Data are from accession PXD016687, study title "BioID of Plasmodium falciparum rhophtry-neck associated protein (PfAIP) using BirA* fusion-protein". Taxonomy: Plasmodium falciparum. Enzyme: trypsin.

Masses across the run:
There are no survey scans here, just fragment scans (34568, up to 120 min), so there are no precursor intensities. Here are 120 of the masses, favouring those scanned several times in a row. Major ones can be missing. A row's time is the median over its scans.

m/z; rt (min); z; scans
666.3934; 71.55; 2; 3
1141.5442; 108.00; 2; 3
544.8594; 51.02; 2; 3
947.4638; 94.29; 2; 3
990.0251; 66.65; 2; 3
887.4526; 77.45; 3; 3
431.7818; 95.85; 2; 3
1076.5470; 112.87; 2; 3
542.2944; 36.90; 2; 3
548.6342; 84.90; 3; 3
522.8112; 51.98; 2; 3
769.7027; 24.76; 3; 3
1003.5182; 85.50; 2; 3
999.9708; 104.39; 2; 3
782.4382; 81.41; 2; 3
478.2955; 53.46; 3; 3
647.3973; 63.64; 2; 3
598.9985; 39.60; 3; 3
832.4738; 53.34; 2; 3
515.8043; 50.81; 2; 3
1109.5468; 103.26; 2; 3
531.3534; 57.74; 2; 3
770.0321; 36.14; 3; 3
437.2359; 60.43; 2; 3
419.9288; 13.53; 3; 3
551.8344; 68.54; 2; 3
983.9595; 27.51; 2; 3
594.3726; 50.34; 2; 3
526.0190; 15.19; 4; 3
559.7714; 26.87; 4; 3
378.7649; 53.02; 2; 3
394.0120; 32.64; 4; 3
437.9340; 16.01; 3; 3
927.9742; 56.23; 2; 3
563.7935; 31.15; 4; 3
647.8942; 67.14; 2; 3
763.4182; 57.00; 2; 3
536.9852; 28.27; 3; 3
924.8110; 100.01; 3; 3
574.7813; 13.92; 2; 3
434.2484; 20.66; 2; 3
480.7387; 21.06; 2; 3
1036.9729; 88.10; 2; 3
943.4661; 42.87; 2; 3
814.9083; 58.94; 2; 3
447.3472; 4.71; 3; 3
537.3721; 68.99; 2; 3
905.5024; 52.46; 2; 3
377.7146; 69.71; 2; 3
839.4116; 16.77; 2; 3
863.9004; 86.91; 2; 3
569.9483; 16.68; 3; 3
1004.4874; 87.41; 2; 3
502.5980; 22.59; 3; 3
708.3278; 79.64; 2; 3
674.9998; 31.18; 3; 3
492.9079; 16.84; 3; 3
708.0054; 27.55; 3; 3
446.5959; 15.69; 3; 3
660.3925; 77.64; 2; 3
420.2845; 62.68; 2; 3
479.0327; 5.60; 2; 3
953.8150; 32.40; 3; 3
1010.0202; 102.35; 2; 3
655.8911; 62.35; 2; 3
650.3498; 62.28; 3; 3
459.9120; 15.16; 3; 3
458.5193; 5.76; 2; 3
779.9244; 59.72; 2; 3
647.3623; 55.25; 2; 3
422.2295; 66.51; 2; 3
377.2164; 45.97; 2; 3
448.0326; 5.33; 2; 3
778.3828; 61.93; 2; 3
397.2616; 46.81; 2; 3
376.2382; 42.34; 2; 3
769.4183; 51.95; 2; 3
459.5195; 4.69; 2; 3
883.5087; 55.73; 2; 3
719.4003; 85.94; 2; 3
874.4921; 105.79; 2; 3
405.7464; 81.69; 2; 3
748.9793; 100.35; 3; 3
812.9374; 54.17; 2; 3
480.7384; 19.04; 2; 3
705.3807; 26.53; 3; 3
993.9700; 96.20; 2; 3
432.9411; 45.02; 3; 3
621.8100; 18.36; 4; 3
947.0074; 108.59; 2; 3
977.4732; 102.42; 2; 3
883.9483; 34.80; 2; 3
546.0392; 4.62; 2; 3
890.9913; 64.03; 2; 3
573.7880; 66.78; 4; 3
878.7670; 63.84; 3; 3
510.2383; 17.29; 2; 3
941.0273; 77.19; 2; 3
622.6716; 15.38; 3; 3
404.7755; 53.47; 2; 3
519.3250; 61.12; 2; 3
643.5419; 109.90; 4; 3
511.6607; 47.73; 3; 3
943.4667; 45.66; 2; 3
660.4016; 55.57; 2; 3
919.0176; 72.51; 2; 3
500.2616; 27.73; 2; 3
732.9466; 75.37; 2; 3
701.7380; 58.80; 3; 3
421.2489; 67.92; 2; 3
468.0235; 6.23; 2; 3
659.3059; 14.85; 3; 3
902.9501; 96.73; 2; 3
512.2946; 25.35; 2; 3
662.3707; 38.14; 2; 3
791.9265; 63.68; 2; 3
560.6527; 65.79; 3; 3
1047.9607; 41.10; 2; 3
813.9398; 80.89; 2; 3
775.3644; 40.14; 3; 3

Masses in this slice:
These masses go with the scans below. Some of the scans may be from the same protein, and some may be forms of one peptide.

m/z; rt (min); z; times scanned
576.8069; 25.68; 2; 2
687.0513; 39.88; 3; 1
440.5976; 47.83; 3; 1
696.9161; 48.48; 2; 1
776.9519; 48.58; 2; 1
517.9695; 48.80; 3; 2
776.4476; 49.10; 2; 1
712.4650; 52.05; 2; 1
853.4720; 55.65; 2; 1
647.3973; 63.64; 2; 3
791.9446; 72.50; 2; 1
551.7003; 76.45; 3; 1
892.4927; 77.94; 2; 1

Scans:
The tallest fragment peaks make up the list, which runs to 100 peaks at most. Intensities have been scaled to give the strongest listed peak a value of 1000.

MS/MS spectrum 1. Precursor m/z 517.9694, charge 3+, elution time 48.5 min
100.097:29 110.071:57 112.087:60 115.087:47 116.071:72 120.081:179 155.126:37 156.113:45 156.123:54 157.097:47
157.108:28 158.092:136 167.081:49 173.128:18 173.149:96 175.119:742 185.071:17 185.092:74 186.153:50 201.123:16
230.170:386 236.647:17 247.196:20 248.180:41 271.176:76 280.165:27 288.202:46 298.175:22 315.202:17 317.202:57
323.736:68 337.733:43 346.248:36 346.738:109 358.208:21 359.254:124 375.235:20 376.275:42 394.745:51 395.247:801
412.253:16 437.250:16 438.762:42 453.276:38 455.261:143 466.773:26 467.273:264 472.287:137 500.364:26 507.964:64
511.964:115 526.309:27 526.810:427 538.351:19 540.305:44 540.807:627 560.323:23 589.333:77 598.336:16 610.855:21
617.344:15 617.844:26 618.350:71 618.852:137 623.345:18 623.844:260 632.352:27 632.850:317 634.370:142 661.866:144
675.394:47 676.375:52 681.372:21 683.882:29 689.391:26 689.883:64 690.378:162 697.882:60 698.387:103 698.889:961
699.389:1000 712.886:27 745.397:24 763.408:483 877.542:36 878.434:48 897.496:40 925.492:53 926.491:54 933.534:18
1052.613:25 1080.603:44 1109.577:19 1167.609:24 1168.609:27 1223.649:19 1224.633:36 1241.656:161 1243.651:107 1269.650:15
Best match: (tmt)-SK(tmt)DSGFPSIR
Confidence in the match: 0.99
Other possibilities: none found
Marked peaks:
R-NH3 immonium: 112.09
F immonium: 120.08
int PS-CO: 157.10
y1-H2O: 157.11
y1-NH3: 158.09
int PS-H2O: 167.08
int SI-CO: 173.13
y1: 175.12
int PS: 185.09
int SI: 201.12
intact tag: 230.17
y4^2: 236.65
y2-NH3: 271.18
int PSI-H2O: 280.17
y2: 288.20
int PSI: 298.18
b1: 317.20
b2^2: 337.73
y3-NH3: 358.21
y3: 375.24
b3^2: 395.25
b4^2: 438.76
y4-NH3: 455.26
b5^2: 467.27
y4: 472.29
p-H2O^3: 511.96
b6^2: 540.81
int K(tmt)DS: 560.32
b7^2: 589.33
int K(tmt)DSG: 617.34
y9^2: 618.35
b8-H2O^2: 623.84
b8^2: 632.85
y6: 676.38
b9^2: 689.39
y7-H2O: 745.40
y7: 763.41
y8: 878.43
b5: 933.53
a6: 1052.61
b6: 1080.60

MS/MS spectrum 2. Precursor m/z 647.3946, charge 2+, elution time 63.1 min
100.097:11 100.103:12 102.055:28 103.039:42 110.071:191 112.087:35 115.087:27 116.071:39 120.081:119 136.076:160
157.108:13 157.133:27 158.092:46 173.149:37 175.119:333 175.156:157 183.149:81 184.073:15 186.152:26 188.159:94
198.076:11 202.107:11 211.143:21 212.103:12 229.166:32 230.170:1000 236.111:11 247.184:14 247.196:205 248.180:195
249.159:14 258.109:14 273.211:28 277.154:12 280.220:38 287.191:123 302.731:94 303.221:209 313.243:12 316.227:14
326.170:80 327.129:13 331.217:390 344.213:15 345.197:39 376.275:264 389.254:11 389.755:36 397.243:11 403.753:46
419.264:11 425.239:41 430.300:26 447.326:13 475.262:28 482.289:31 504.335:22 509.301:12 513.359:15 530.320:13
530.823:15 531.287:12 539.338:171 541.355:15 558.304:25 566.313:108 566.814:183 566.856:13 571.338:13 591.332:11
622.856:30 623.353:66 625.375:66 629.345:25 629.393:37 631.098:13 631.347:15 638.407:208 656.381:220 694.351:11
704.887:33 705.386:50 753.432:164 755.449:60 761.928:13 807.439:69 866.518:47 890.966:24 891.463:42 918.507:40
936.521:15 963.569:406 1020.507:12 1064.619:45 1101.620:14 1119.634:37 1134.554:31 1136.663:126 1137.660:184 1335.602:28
Best match: (tmt)-TPIDVYK(tmt)
Confidence in the match: 0.98
Other possibilities: none found
Marked peaks:
Y immonium: 136.08
intact tag: 230.17
a1: 303.22
int PID: 326.17
b1: 331.22
y1: 376.28
int PIDV: 425.24
y6^2: 482.29
a3: 513.36
y2: 539.34
b3: 541.36
y3: 638.41
b4: 656.38
y4: 753.43
b5: 755.45
y5: 866.52
b6: 918.51
y6: 963.57

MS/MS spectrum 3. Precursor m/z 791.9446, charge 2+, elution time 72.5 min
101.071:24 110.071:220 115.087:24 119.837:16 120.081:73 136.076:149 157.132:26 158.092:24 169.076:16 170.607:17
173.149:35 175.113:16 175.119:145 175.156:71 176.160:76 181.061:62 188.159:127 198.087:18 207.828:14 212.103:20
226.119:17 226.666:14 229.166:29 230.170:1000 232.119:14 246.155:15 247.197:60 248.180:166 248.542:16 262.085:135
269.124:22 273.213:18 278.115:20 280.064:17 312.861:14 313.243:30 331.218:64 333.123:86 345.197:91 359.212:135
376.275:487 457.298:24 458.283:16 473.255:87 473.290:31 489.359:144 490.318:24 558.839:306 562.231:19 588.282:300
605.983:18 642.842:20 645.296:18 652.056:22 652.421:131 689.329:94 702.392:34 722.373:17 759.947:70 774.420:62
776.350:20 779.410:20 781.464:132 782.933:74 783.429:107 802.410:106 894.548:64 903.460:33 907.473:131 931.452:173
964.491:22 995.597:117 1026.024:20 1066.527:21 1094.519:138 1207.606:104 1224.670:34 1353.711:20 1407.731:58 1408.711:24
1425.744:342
Best match: (tmt)-ENDTLEYLK(tmt)
Confidence in the match: 0.99
Other possibilities: none found
Marked peaks:
Y immonium: 136.08
intact tag: 230.17
a1: 331.22
b1: 359.21
y1: 376.28
b2: 473.26
y2: 489.36
b3: 588.28
y3: 652.42
b4: 689.33
a5: 774.42
y4: 781.46
p-H2O^2: 782.93
p-NH3^2: 783.43
b5: 802.41
y5: 894.55
a6: 903.46
b6: 931.45
y6: 995.60
a7: 1066.53
b7: 1094.52
b8: 1207.61
y8: 1224.67

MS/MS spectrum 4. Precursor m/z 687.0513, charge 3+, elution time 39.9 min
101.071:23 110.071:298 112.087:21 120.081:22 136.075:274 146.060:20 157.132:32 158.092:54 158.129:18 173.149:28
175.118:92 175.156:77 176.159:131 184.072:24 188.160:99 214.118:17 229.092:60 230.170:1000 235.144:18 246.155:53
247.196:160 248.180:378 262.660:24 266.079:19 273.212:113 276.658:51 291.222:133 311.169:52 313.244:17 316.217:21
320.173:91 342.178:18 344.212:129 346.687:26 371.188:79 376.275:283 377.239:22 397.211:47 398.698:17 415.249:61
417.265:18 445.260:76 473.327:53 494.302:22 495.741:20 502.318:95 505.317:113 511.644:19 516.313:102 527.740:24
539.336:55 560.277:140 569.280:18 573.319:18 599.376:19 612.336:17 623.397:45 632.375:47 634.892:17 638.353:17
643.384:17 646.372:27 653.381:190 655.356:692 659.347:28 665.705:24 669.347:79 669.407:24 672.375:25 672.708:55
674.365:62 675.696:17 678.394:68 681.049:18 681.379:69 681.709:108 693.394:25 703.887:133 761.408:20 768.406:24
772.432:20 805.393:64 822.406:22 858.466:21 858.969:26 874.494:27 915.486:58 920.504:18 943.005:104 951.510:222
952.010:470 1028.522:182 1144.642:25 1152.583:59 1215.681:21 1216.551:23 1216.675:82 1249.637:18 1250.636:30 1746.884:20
Best match: (tmt)-NTAGTK(tmt)PYDNYK(tmt)
Confidence in the match: 0.98
Other possibilities: none found
Marked peaks:
Y immonium: 136.08
intact tag: 230.17
a1: 316.22
b1: 344.21
y1: 376.28
a2: 417.27
b2: 445.26
b6^2: 516.31
y2: 539.34
b4: 573.32
b8^2: 646.37
y3: 653.38
b5: 674.37
p-H2O^3: 681.05
p-NH3^3: 681.38
p-NH3^3 isotope: 681.71
y7^2: 693.39
b9^2: 703.89
y4: 768.41
y9^2: 772.43
y11^2: 858.47
y11^2 isotope: 858.97
y6: 1028.52

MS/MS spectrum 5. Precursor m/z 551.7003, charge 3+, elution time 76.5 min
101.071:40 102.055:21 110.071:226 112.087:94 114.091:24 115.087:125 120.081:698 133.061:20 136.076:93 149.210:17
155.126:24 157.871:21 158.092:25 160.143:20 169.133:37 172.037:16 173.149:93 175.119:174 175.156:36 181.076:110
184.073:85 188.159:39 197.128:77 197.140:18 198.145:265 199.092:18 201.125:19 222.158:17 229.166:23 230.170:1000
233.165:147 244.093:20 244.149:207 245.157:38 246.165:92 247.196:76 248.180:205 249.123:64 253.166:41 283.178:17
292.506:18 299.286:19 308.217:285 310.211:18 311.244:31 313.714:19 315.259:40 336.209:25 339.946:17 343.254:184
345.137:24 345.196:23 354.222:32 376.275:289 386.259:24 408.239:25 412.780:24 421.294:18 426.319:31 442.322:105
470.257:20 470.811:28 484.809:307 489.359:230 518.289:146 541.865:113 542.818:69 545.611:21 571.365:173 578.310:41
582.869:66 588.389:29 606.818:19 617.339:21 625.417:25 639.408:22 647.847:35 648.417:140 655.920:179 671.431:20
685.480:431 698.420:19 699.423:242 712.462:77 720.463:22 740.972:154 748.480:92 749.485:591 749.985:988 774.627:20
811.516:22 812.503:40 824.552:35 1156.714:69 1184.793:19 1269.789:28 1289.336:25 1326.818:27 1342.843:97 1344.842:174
Best match: (tmt)-IVEQIRPVIK(tmt)
Confidence in the match: 0.99
Other possibilities: none found
Marked peaks:
Q immonium: 101.07
E immonium: 102.06
R-NH3 immonium: 112.09
intact tag: 230.17
int PVI: 310.21
a1: 315.26
b1: 343.25
y1: 376.28
y5-NH3^2: 412.78
y5^2: 421.29
b2: 442.32
int VEQI: 470.26
b6^2: 484.81
y2: 489.36
y7^2: 541.87
b3: 571.37
b8^2: 582.87
b9^2: 639.41
y9^2: 655.92
a4: 671.43
y4: 685.48
b4: 699.42
b5: 812.50
y5-NH3: 824.55

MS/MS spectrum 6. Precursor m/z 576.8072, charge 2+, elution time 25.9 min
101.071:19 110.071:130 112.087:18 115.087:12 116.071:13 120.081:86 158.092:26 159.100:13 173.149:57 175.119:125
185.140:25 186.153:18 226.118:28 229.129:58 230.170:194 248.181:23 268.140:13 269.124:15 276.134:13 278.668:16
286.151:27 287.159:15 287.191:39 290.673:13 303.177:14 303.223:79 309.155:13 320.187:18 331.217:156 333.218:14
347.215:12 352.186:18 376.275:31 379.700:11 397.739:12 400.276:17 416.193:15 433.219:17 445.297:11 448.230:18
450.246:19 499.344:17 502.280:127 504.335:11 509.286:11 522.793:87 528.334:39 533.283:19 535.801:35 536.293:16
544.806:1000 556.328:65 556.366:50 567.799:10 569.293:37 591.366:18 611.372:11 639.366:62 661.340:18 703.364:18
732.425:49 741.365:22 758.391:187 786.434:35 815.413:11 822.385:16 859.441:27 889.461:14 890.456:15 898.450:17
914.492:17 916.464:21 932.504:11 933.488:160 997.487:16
Best match: (tmt)-TPQM(ox)FQR
Confidence in the match: 0.98
Other possibilities: none found
Marked peaks:
Q immonium: 101.07
R-NH3 immonium: 112.09
F immonium: 120.08
y1-NH3: 158.09
y1: 175.12
intact tag: 230.17
y2-NH3: 286.15
y2: 303.18
a1: 303.22
b1: 331.22
a2: 400.28
y3-NH3: 433.22
y3: 450.25
a3: 528.33
y4-CH4SO: 533.28
p-CH4SO^2: 544.81
b3: 556.33
p-H2O^2: 567.80
b4-CH4SO: 639.37
y5-CH4SO: 661.34
b4: 703.36
y6-CH4SO: 758.39
b5-CH4SO: 786.43
y6: 822.39
b6-CH4SO: 914.49

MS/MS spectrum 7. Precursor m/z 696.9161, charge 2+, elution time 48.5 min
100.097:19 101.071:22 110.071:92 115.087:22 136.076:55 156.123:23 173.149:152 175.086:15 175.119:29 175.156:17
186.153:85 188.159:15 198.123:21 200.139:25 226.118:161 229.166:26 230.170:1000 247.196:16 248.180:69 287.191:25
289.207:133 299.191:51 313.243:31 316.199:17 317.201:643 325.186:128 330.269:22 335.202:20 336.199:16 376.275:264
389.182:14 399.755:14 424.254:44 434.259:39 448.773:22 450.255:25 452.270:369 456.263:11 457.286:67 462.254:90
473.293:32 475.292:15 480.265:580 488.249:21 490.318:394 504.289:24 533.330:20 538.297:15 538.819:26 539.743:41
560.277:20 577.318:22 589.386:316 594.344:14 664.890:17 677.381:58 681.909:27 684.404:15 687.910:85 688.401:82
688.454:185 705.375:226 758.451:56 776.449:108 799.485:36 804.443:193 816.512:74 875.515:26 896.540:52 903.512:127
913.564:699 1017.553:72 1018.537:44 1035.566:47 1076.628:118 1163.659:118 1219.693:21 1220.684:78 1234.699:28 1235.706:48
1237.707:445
Best match: (tmt)-SYPQVVNK(tmt)
Confidence in the match: 0.99
Other possibilities: none found
Marked peaks:
Q immonium: 101.07
Y immonium: 136.08
int PQ-CO: 198.12
int PQ: 226.12
intact tag: 230.17
a1: 289.21
b1: 317.20
int PQV: 325.19
y1: 376.28
int YPQ: 389.18
int PQVV: 424.25
y6-NH3^2: 448.77
a2: 452.27
y6^2: 457.29
b2-H2O: 462.25
y2-NH3: 473.29
b2: 480.27
int YPQV: 488.25
y2: 490.32
int PQVVN: 538.30
y7^2: 538.82
b3: 577.32
y3: 589.39
a4: 677.38
p-H2O^2: 687.91
p-NH3^2: 688.40
y4: 688.45
b4: 705.38
a5: 776.45
y5-NH3: 799.49
b5: 804.44
y5: 816.51
a6: 875.52
y6-NH3: 896.54
b6: 903.51
y6: 913.56
b7: 1017.55
y7: 1076.63

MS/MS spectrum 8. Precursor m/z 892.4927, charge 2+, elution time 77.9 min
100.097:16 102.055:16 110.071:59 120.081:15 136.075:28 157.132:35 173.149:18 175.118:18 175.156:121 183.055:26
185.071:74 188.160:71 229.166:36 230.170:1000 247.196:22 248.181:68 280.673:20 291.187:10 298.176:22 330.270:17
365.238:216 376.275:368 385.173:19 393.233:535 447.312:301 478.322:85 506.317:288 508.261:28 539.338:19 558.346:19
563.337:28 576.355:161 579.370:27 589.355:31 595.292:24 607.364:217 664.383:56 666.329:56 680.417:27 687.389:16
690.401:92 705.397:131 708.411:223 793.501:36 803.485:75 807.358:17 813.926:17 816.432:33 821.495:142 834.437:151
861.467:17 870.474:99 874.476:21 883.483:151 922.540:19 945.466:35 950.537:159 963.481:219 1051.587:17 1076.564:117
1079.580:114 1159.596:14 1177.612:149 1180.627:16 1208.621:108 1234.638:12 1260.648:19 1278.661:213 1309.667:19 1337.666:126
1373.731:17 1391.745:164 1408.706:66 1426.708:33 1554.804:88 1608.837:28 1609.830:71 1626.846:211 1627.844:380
Best match: (tmt)-YLTTIEEEEAK(tmt)
Confidence in the match: 0.99
Other possibilities: none found
Marked peaks:
E immonium: 102.06
Y immonium: 136.08
intact tag: 230.17
a1: 365.24
y1: 376.28
b1: 393.23
y2: 447.31
a2: 478.32
b2: 506.32
y3-H2O: 558.35
y3: 576.36
a3: 579.37
b3-H2O: 589.36
b3: 607.36
a4: 680.42
y4-H2O: 687.39
b4-H2O: 690.40
y4: 705.40
b4: 708.41
a5: 793.50
b5-H2O: 803.49
y5-H2O: 816.43
b5: 821.50
y5: 834.44
p-H2O^2: 883.48
a6: 922.54
y6-H2O: 945.47
b6: 950.54
y6: 963.48
a7: 1051.59
y7: 1076.56
b7: 1079.58
y8-H2O: 1159.60
y8: 1177.61
a8: 1180.63
b8: 1208.62
y9-H2O: 1260.65
y9: 1278.66
a9: 1309.67
b9: 1337.67
y10-H2O: 1373.73
y10: 1391.75
b10: 1408.71

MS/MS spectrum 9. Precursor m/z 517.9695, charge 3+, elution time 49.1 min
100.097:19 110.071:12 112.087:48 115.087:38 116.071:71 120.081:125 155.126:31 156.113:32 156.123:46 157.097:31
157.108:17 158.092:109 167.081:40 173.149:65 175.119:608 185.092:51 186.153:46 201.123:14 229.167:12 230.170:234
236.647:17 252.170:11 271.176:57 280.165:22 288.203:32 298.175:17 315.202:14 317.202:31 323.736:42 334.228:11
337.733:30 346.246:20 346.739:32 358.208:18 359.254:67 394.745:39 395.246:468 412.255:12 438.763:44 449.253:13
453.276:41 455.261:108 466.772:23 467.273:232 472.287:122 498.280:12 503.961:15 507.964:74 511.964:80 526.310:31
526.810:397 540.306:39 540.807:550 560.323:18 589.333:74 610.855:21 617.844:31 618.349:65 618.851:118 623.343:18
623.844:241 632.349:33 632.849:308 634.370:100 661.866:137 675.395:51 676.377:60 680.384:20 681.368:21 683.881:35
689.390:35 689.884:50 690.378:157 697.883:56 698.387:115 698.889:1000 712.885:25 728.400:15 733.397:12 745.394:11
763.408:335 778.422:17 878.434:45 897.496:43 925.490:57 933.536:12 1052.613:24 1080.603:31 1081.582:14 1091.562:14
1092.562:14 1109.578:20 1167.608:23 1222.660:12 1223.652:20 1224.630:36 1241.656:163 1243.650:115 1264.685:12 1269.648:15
Same precursor as scan 1. Shared peaks include scan 1's y1, y2, y4, y4^2, y6, y7, y8 and y9^2.
Best match: (tmt)-SK(tmt)DSGFPSIR
Confidence in the match: 0.99
Other possibilities: none found
Marked peaks:
R-NH3 immonium: 112.09
F immonium: 120.08
int PS-CO: 157.10
y1-H2O: 157.11
y1-NH3: 158.09
int PS-H2O: 167.08
y1: 175.12
int PS: 185.09
int SI: 201.12
intact tag: 230.17
y4^2: 236.65
y2-NH3: 271.18
int PSI-H2O: 280.17
y2: 288.20
int PSI: 298.18
b1: 317.20
b2^2: 337.73
y3-NH3: 358.21
b3^2: 395.25
b4^2: 438.76
y4-NH3: 455.26
b5^2: 467.27
y4: 472.29
p-H2O^3: 511.96
b6^2: 540.81
int K(tmt)DS: 560.32
b7^2: 589.33
y9^2: 618.35
b8-H2O^2: 623.84
b8^2: 632.85
y6: 676.38
b9-H2O^2: 680.38
b9^2: 689.39
y7-H2O: 745.39
y7: 763.41
y8: 878.43
b5: 933.54
a6: 1052.61
b6: 1080.60
b8: 1264.69

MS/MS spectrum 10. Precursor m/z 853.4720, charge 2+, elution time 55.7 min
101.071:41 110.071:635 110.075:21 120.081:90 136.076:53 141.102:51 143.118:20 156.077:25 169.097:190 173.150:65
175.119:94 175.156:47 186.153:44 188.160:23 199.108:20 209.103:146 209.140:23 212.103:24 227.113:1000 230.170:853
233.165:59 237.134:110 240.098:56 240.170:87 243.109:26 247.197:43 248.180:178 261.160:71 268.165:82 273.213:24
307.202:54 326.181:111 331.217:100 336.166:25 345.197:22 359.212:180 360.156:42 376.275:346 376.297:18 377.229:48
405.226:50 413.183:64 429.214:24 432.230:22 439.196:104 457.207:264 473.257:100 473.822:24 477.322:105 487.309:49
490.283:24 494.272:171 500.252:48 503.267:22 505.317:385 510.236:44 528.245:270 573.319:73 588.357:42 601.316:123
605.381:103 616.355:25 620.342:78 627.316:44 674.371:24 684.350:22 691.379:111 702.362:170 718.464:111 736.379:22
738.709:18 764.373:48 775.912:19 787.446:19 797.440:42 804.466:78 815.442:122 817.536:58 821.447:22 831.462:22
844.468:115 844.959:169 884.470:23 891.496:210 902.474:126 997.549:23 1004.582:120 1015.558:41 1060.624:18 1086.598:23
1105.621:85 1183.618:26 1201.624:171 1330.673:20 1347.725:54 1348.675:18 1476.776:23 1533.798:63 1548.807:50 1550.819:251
Best match: (tmt)-ENQTISLADEK(tmt)
Confidence in the match: 0.99
Other possibilities: none found
Marked peaks:
Q immonium: 101.07
intact tag: 230.17
a1: 331.22
b1: 359.21
y1: 376.28
b2: 473.26
y2-H2O: 487.31
y2: 505.32
a3: 573.32
b3: 601.32
y3: 620.34
y10^2: 674.37
b4-H2O: 684.35
y4: 691.38
b4: 702.36
y5-NH3: 787.45
b5-H2O: 797.44
y5: 804.47
b5: 815.44
p-H2O^2: 844.47
p-NH3^2: 844.96
b6-H2O: 884.47
y6: 891.50
b6: 902.47
b7-H2O: 997.55
y7: 1004.58
b7: 1015.56
b8: 1086.60
y8: 1105.62
b9-H2O: 1183.62
b9: 1201.62
b10: 1330.67
y10: 1347.73

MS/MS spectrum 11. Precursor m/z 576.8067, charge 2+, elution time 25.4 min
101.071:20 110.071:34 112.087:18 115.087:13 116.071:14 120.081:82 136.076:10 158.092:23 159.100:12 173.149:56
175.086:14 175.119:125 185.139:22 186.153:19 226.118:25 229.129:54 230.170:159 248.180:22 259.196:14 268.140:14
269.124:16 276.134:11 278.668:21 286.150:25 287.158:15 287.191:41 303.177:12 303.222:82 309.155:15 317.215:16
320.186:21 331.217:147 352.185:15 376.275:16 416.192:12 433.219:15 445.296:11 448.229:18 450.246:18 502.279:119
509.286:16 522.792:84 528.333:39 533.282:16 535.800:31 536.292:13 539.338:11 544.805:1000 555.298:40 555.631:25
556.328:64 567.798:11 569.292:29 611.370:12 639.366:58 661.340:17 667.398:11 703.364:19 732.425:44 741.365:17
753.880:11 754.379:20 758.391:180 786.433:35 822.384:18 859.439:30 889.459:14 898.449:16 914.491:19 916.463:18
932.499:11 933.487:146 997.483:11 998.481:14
Same precursor as scan 6. Shared peaks include scan 6's b1, b3, b4, y1, y2, y3 and y6.
Best match: (tmt)-TPQM(ox)FQR
Confidence in the match: 0.95
Other possibilities: none found
Marked peaks:
Q immonium: 101.07
R-NH3 immonium: 112.09
F immonium: 120.08
y1-NH3: 158.09
y1: 175.12
intact tag: 230.17
y2-NH3: 286.15
y2: 303.18
a1: 303.22
b1: 331.22
y3-NH3: 433.22
y3: 450.25
a3: 528.33
y4-CH4SO: 533.28
p-CH4SO^2: 544.81
b3: 556.33
p-H2O^2: 567.80
b4-CH4SO: 639.37
y5-CH4SO: 661.34
b4: 703.36
y6-CH4SO: 758.39
b5-CH4SO: 786.43
y6: 822.38
b6-CH4SO: 914.49

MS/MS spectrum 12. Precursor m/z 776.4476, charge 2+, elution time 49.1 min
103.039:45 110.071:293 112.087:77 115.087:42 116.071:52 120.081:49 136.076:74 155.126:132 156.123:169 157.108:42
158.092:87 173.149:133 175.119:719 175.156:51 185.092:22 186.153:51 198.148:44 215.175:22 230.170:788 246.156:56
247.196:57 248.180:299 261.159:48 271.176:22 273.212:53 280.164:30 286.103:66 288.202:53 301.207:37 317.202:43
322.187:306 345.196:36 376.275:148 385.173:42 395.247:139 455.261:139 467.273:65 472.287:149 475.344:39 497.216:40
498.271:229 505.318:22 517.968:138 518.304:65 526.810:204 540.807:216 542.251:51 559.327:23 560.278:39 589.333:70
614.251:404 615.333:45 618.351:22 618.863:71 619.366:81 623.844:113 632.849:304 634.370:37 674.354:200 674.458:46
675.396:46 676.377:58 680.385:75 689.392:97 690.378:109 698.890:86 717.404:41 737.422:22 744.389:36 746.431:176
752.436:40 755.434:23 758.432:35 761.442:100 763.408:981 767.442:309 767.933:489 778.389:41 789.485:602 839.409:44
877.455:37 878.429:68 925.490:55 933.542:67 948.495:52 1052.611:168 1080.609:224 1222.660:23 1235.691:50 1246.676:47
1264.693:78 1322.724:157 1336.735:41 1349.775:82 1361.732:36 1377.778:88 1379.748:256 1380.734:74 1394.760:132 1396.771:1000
Same neutral mass as scan 1, in a different charge state. Recurring here: that scan's b9^2, y1, y2, y4, y6, y7, y8 and y9^2.
Best match: (tmt)-SK(tmt)DSGFPSIR
Confidence in the match: 0.99
Other possibilities: none found
Marked peaks:
R-NH3 immonium: 112.09
F immonium: 120.08
y1-H2O: 157.11
y1-NH3: 158.09
y1: 175.12
int PS: 185.09
intact tag: 230.17
y2-NH3: 271.18
y2: 288.20
b1: 317.20
y4-NH3: 455.26
b5^2: 467.27
y4: 472.29
b6^2: 540.81
b7^2: 589.33
y9^2: 618.35
b8-H2O^2: 623.84
b8^2: 632.85
b2: 674.46
y6: 676.38
b9-H2O^2: 680.39
b9^2: 689.39
y7: 763.41
p-H2O^2: 767.44
p-NH3^2: 767.93
b3: 789.49
y8: 878.43
b5: 933.54
a6: 1052.61
b6: 1080.61
y9: 1235.69
b8-H2O: 1246.68
b8: 1264.69
a9: 1349.78
b9: 1377.78

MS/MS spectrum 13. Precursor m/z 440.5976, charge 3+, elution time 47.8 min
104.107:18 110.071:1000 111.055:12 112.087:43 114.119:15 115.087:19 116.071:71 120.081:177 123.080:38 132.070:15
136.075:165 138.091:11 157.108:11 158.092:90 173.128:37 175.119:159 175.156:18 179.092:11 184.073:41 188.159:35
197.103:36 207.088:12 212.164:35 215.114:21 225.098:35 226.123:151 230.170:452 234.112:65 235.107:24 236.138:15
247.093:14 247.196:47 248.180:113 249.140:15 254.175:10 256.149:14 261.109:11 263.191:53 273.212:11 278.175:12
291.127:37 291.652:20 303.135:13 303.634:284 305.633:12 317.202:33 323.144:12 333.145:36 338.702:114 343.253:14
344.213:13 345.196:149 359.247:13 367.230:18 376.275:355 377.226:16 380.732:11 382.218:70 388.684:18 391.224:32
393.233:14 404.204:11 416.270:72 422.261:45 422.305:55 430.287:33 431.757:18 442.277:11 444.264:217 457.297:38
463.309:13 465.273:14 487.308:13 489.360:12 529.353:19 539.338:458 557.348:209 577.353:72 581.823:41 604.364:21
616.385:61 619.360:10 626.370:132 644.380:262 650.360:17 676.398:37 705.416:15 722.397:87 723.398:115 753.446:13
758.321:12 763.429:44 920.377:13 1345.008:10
Best match: (tmt)-DVLSHYK(tmt)
Confidence in the match: 0.98
Other possibilities: none found
Marked peaks:
H immonium: 110.07
Y immonium: 136.08
int SH-CO: 197.10
int SH-H2O: 207.09
int SH: 225.10
intact tag: 230.17
a1: 317.20
y3^2: 338.70
b1: 345.20
y1-NH3: 359.25
y1: 376.28
y4^2: 382.22
b5^2: 391.22
a2: 416.27
b2: 444.26
a3: 529.35
y2: 539.34
b3: 557.35
a4: 616.39
b4-H2O: 626.37
b4: 644.38
y3: 676.40
y4: 763.43

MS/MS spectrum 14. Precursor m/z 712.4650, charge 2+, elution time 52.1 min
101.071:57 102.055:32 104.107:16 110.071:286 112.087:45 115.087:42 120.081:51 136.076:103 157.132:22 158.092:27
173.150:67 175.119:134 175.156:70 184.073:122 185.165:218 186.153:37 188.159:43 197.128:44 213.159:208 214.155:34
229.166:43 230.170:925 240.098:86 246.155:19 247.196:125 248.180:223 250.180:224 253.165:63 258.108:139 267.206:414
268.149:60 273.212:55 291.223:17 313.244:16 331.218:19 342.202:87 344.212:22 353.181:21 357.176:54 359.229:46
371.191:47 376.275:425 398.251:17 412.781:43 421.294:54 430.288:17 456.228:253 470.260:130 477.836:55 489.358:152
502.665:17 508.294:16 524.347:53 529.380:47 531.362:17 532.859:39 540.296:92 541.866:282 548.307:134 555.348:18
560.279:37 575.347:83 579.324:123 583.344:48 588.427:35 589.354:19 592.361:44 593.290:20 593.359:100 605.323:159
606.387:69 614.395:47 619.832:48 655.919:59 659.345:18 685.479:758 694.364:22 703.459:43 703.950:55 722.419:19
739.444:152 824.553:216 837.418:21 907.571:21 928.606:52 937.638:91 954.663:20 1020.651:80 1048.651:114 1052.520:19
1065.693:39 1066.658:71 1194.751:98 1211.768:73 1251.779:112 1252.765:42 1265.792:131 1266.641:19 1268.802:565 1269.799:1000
Relative to scan 5, this peptide measures about 229.16 Da lighter. The peaks in common include scan 5's y1, y2, y4, y5^2, y7^2 and y9^2. Moved by the same mass: that scan's b2 to 213.16, b3 to 342.20, b4 to 470.26, b5 to 583.34.
Best match: IVEQIRPVIK(tmt)
Confidence in the match: 0.99
Other possibilities: none found
Marked peaks:
Q immonium: 101.07
E immonium: 102.06
R-NH3 immonium: 112.09
a2: 185.17
b2: 213.16
intact tag: 230.17
b3: 342.20
int EQI-H2O: 353.18
int VEQ: 357.18
int EQI: 371.19
y1: 376.28
int QIR: 398.25
y5-NH3^2: 412.78
y5^2: 421.29
b4: 470.26
y6^2: 477.84
y2: 489.36
y7^2: 541.87
a5: 555.35
b5: 583.34
y3: 588.43
y8^2: 606.39
y9^2: 655.92
y4: 685.48
p-H2O^2: 703.46
p-NH3^2: 703.95
b6-NH3: 722.42
b6: 739.44
y5-NH3: 824.55
y6-NH3: 937.64
y6: 954.66
a9: 1020.65
b9: 1048.65
y7-NH3: 1065.69
y8: 1211.77

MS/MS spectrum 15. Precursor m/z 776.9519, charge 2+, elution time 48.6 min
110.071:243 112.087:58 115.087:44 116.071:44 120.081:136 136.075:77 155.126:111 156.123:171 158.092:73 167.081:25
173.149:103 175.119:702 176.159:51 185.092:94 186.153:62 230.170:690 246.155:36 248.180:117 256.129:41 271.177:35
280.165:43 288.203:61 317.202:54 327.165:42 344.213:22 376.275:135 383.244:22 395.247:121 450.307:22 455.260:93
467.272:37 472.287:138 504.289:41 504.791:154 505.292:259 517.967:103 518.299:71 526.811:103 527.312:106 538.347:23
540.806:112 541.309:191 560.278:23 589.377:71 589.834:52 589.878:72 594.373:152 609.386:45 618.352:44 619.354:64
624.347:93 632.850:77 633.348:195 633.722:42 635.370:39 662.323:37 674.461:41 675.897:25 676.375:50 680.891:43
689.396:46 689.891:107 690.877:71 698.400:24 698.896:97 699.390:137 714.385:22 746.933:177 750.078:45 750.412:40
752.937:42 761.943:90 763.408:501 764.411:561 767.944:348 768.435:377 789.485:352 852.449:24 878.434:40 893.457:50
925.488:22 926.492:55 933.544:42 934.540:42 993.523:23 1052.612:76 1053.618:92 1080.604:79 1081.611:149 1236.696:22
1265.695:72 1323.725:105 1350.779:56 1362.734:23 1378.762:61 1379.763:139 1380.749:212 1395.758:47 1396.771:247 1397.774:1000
Best match: (tmt)-SK(tmt)DSGFPSIR selected as M+1
Confidence in the match: 0.99
Other possibilities: none found
Marked peaks:
R-NH3 immonium: 112.09
F immonium: 120.08
y1-NH3: 158.09
y1: 175.12
intact tag: 230.17
y2-NH3: 271.18
y2: 288.20
b1: 317.20
y4-NH3: 455.26
b5^2: 467.27
y4: 472.29
b6^2: 540.81
b6^2 isotope: 541.31
y9^2: 618.35
y5: 619.35
b8^2: 632.85
b8^2 isotope: 633.35
b2: 674.46
y6: 676.38
b9^2: 689.40
y7: 763.41
y7 isotope: 764.41
b3: 789.49
y8: 878.43
b5: 933.54
b5 isotope: 934.54
a6: 1052.61
a6 isotope: 1053.62
b6: 1080.60
b6 isotope: 1081.61

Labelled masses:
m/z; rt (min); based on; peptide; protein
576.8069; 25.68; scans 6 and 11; (tmt)-TPQM(ox)FQR; Inner membrane complex protein 1g, putative (Q8I3K7)
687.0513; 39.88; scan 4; (tmt)-NTAGTK(tmt)PYDNYK(tmt); Uncharacterized protein (Q8IIN2)
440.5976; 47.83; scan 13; (tmt)-DVLSHYK(tmt); Uncharacterized protein (Q8IIN2)
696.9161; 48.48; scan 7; (tmt)-SYPQVVNK(tmt); Inner membrane complex protein 1g, putative (Q8I3K7)
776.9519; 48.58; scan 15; (tmt)-SK(tmt)DSGFPSIR selected as M+1; Inner membrane complex protein 1g, putative (Q8I3K7)
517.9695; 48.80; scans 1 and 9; (tmt)-SK(tmt)DSGFPSIR; Inner membrane complex protein 1g, putative (Q8I3K7)
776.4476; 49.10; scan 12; (tmt)-SK(tmt)DSGFPSIR; Inner membrane complex protein 1g, putative (Q8I3K7)
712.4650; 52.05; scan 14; IVEQIRPVIK(tmt); Inner membrane complex protein 1g, putative (Q8I3K7)
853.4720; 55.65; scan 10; (tmt)-ENQTISLADEK(tmt); Inner membrane complex protein 1g, putative (Q8I3K7)
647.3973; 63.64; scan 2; (tmt)-TPIDVYK(tmt); GluPho
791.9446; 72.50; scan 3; (tmt)-ENDTLEYLK(tmt); Uncharacterized protein (Q8IIN2)
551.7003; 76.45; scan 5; (tmt)-IVEQIRPVIK(tmt); Inner membrane complex protein 1g, putative (Q8I3K7)
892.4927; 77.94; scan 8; (tmt)-YLTTIEEEEAK(tmt); GluPho

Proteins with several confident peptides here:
- Scans 1, 5, 6, 7, 9, 10, 11, 12, 14 and 15: 5 peptides of Inner membrane complex protein 1g, putative (PF3D7_0525800, Q8I3K7). These scans cover residues 26-33, 72-81, 186-196, 274-283 and 287-293 of its 300 residues.
- Scans 2 and 8: 2 peptides of Bifunctional glucose-6-phosphate 1-dehydrogenase/6-phosphogluconolactonase (GluPho, Q8IKU0). These scans cover residues 63-69 and 440-450 of its 910 residues.
- Scans 3, 4 and 13: 3 peptides of Uncharacterized protein (PF3D7_1113000, Q8IIN2). These scans cover residues 451-457, 786-797 and 4046-4054 of its 5922 residues.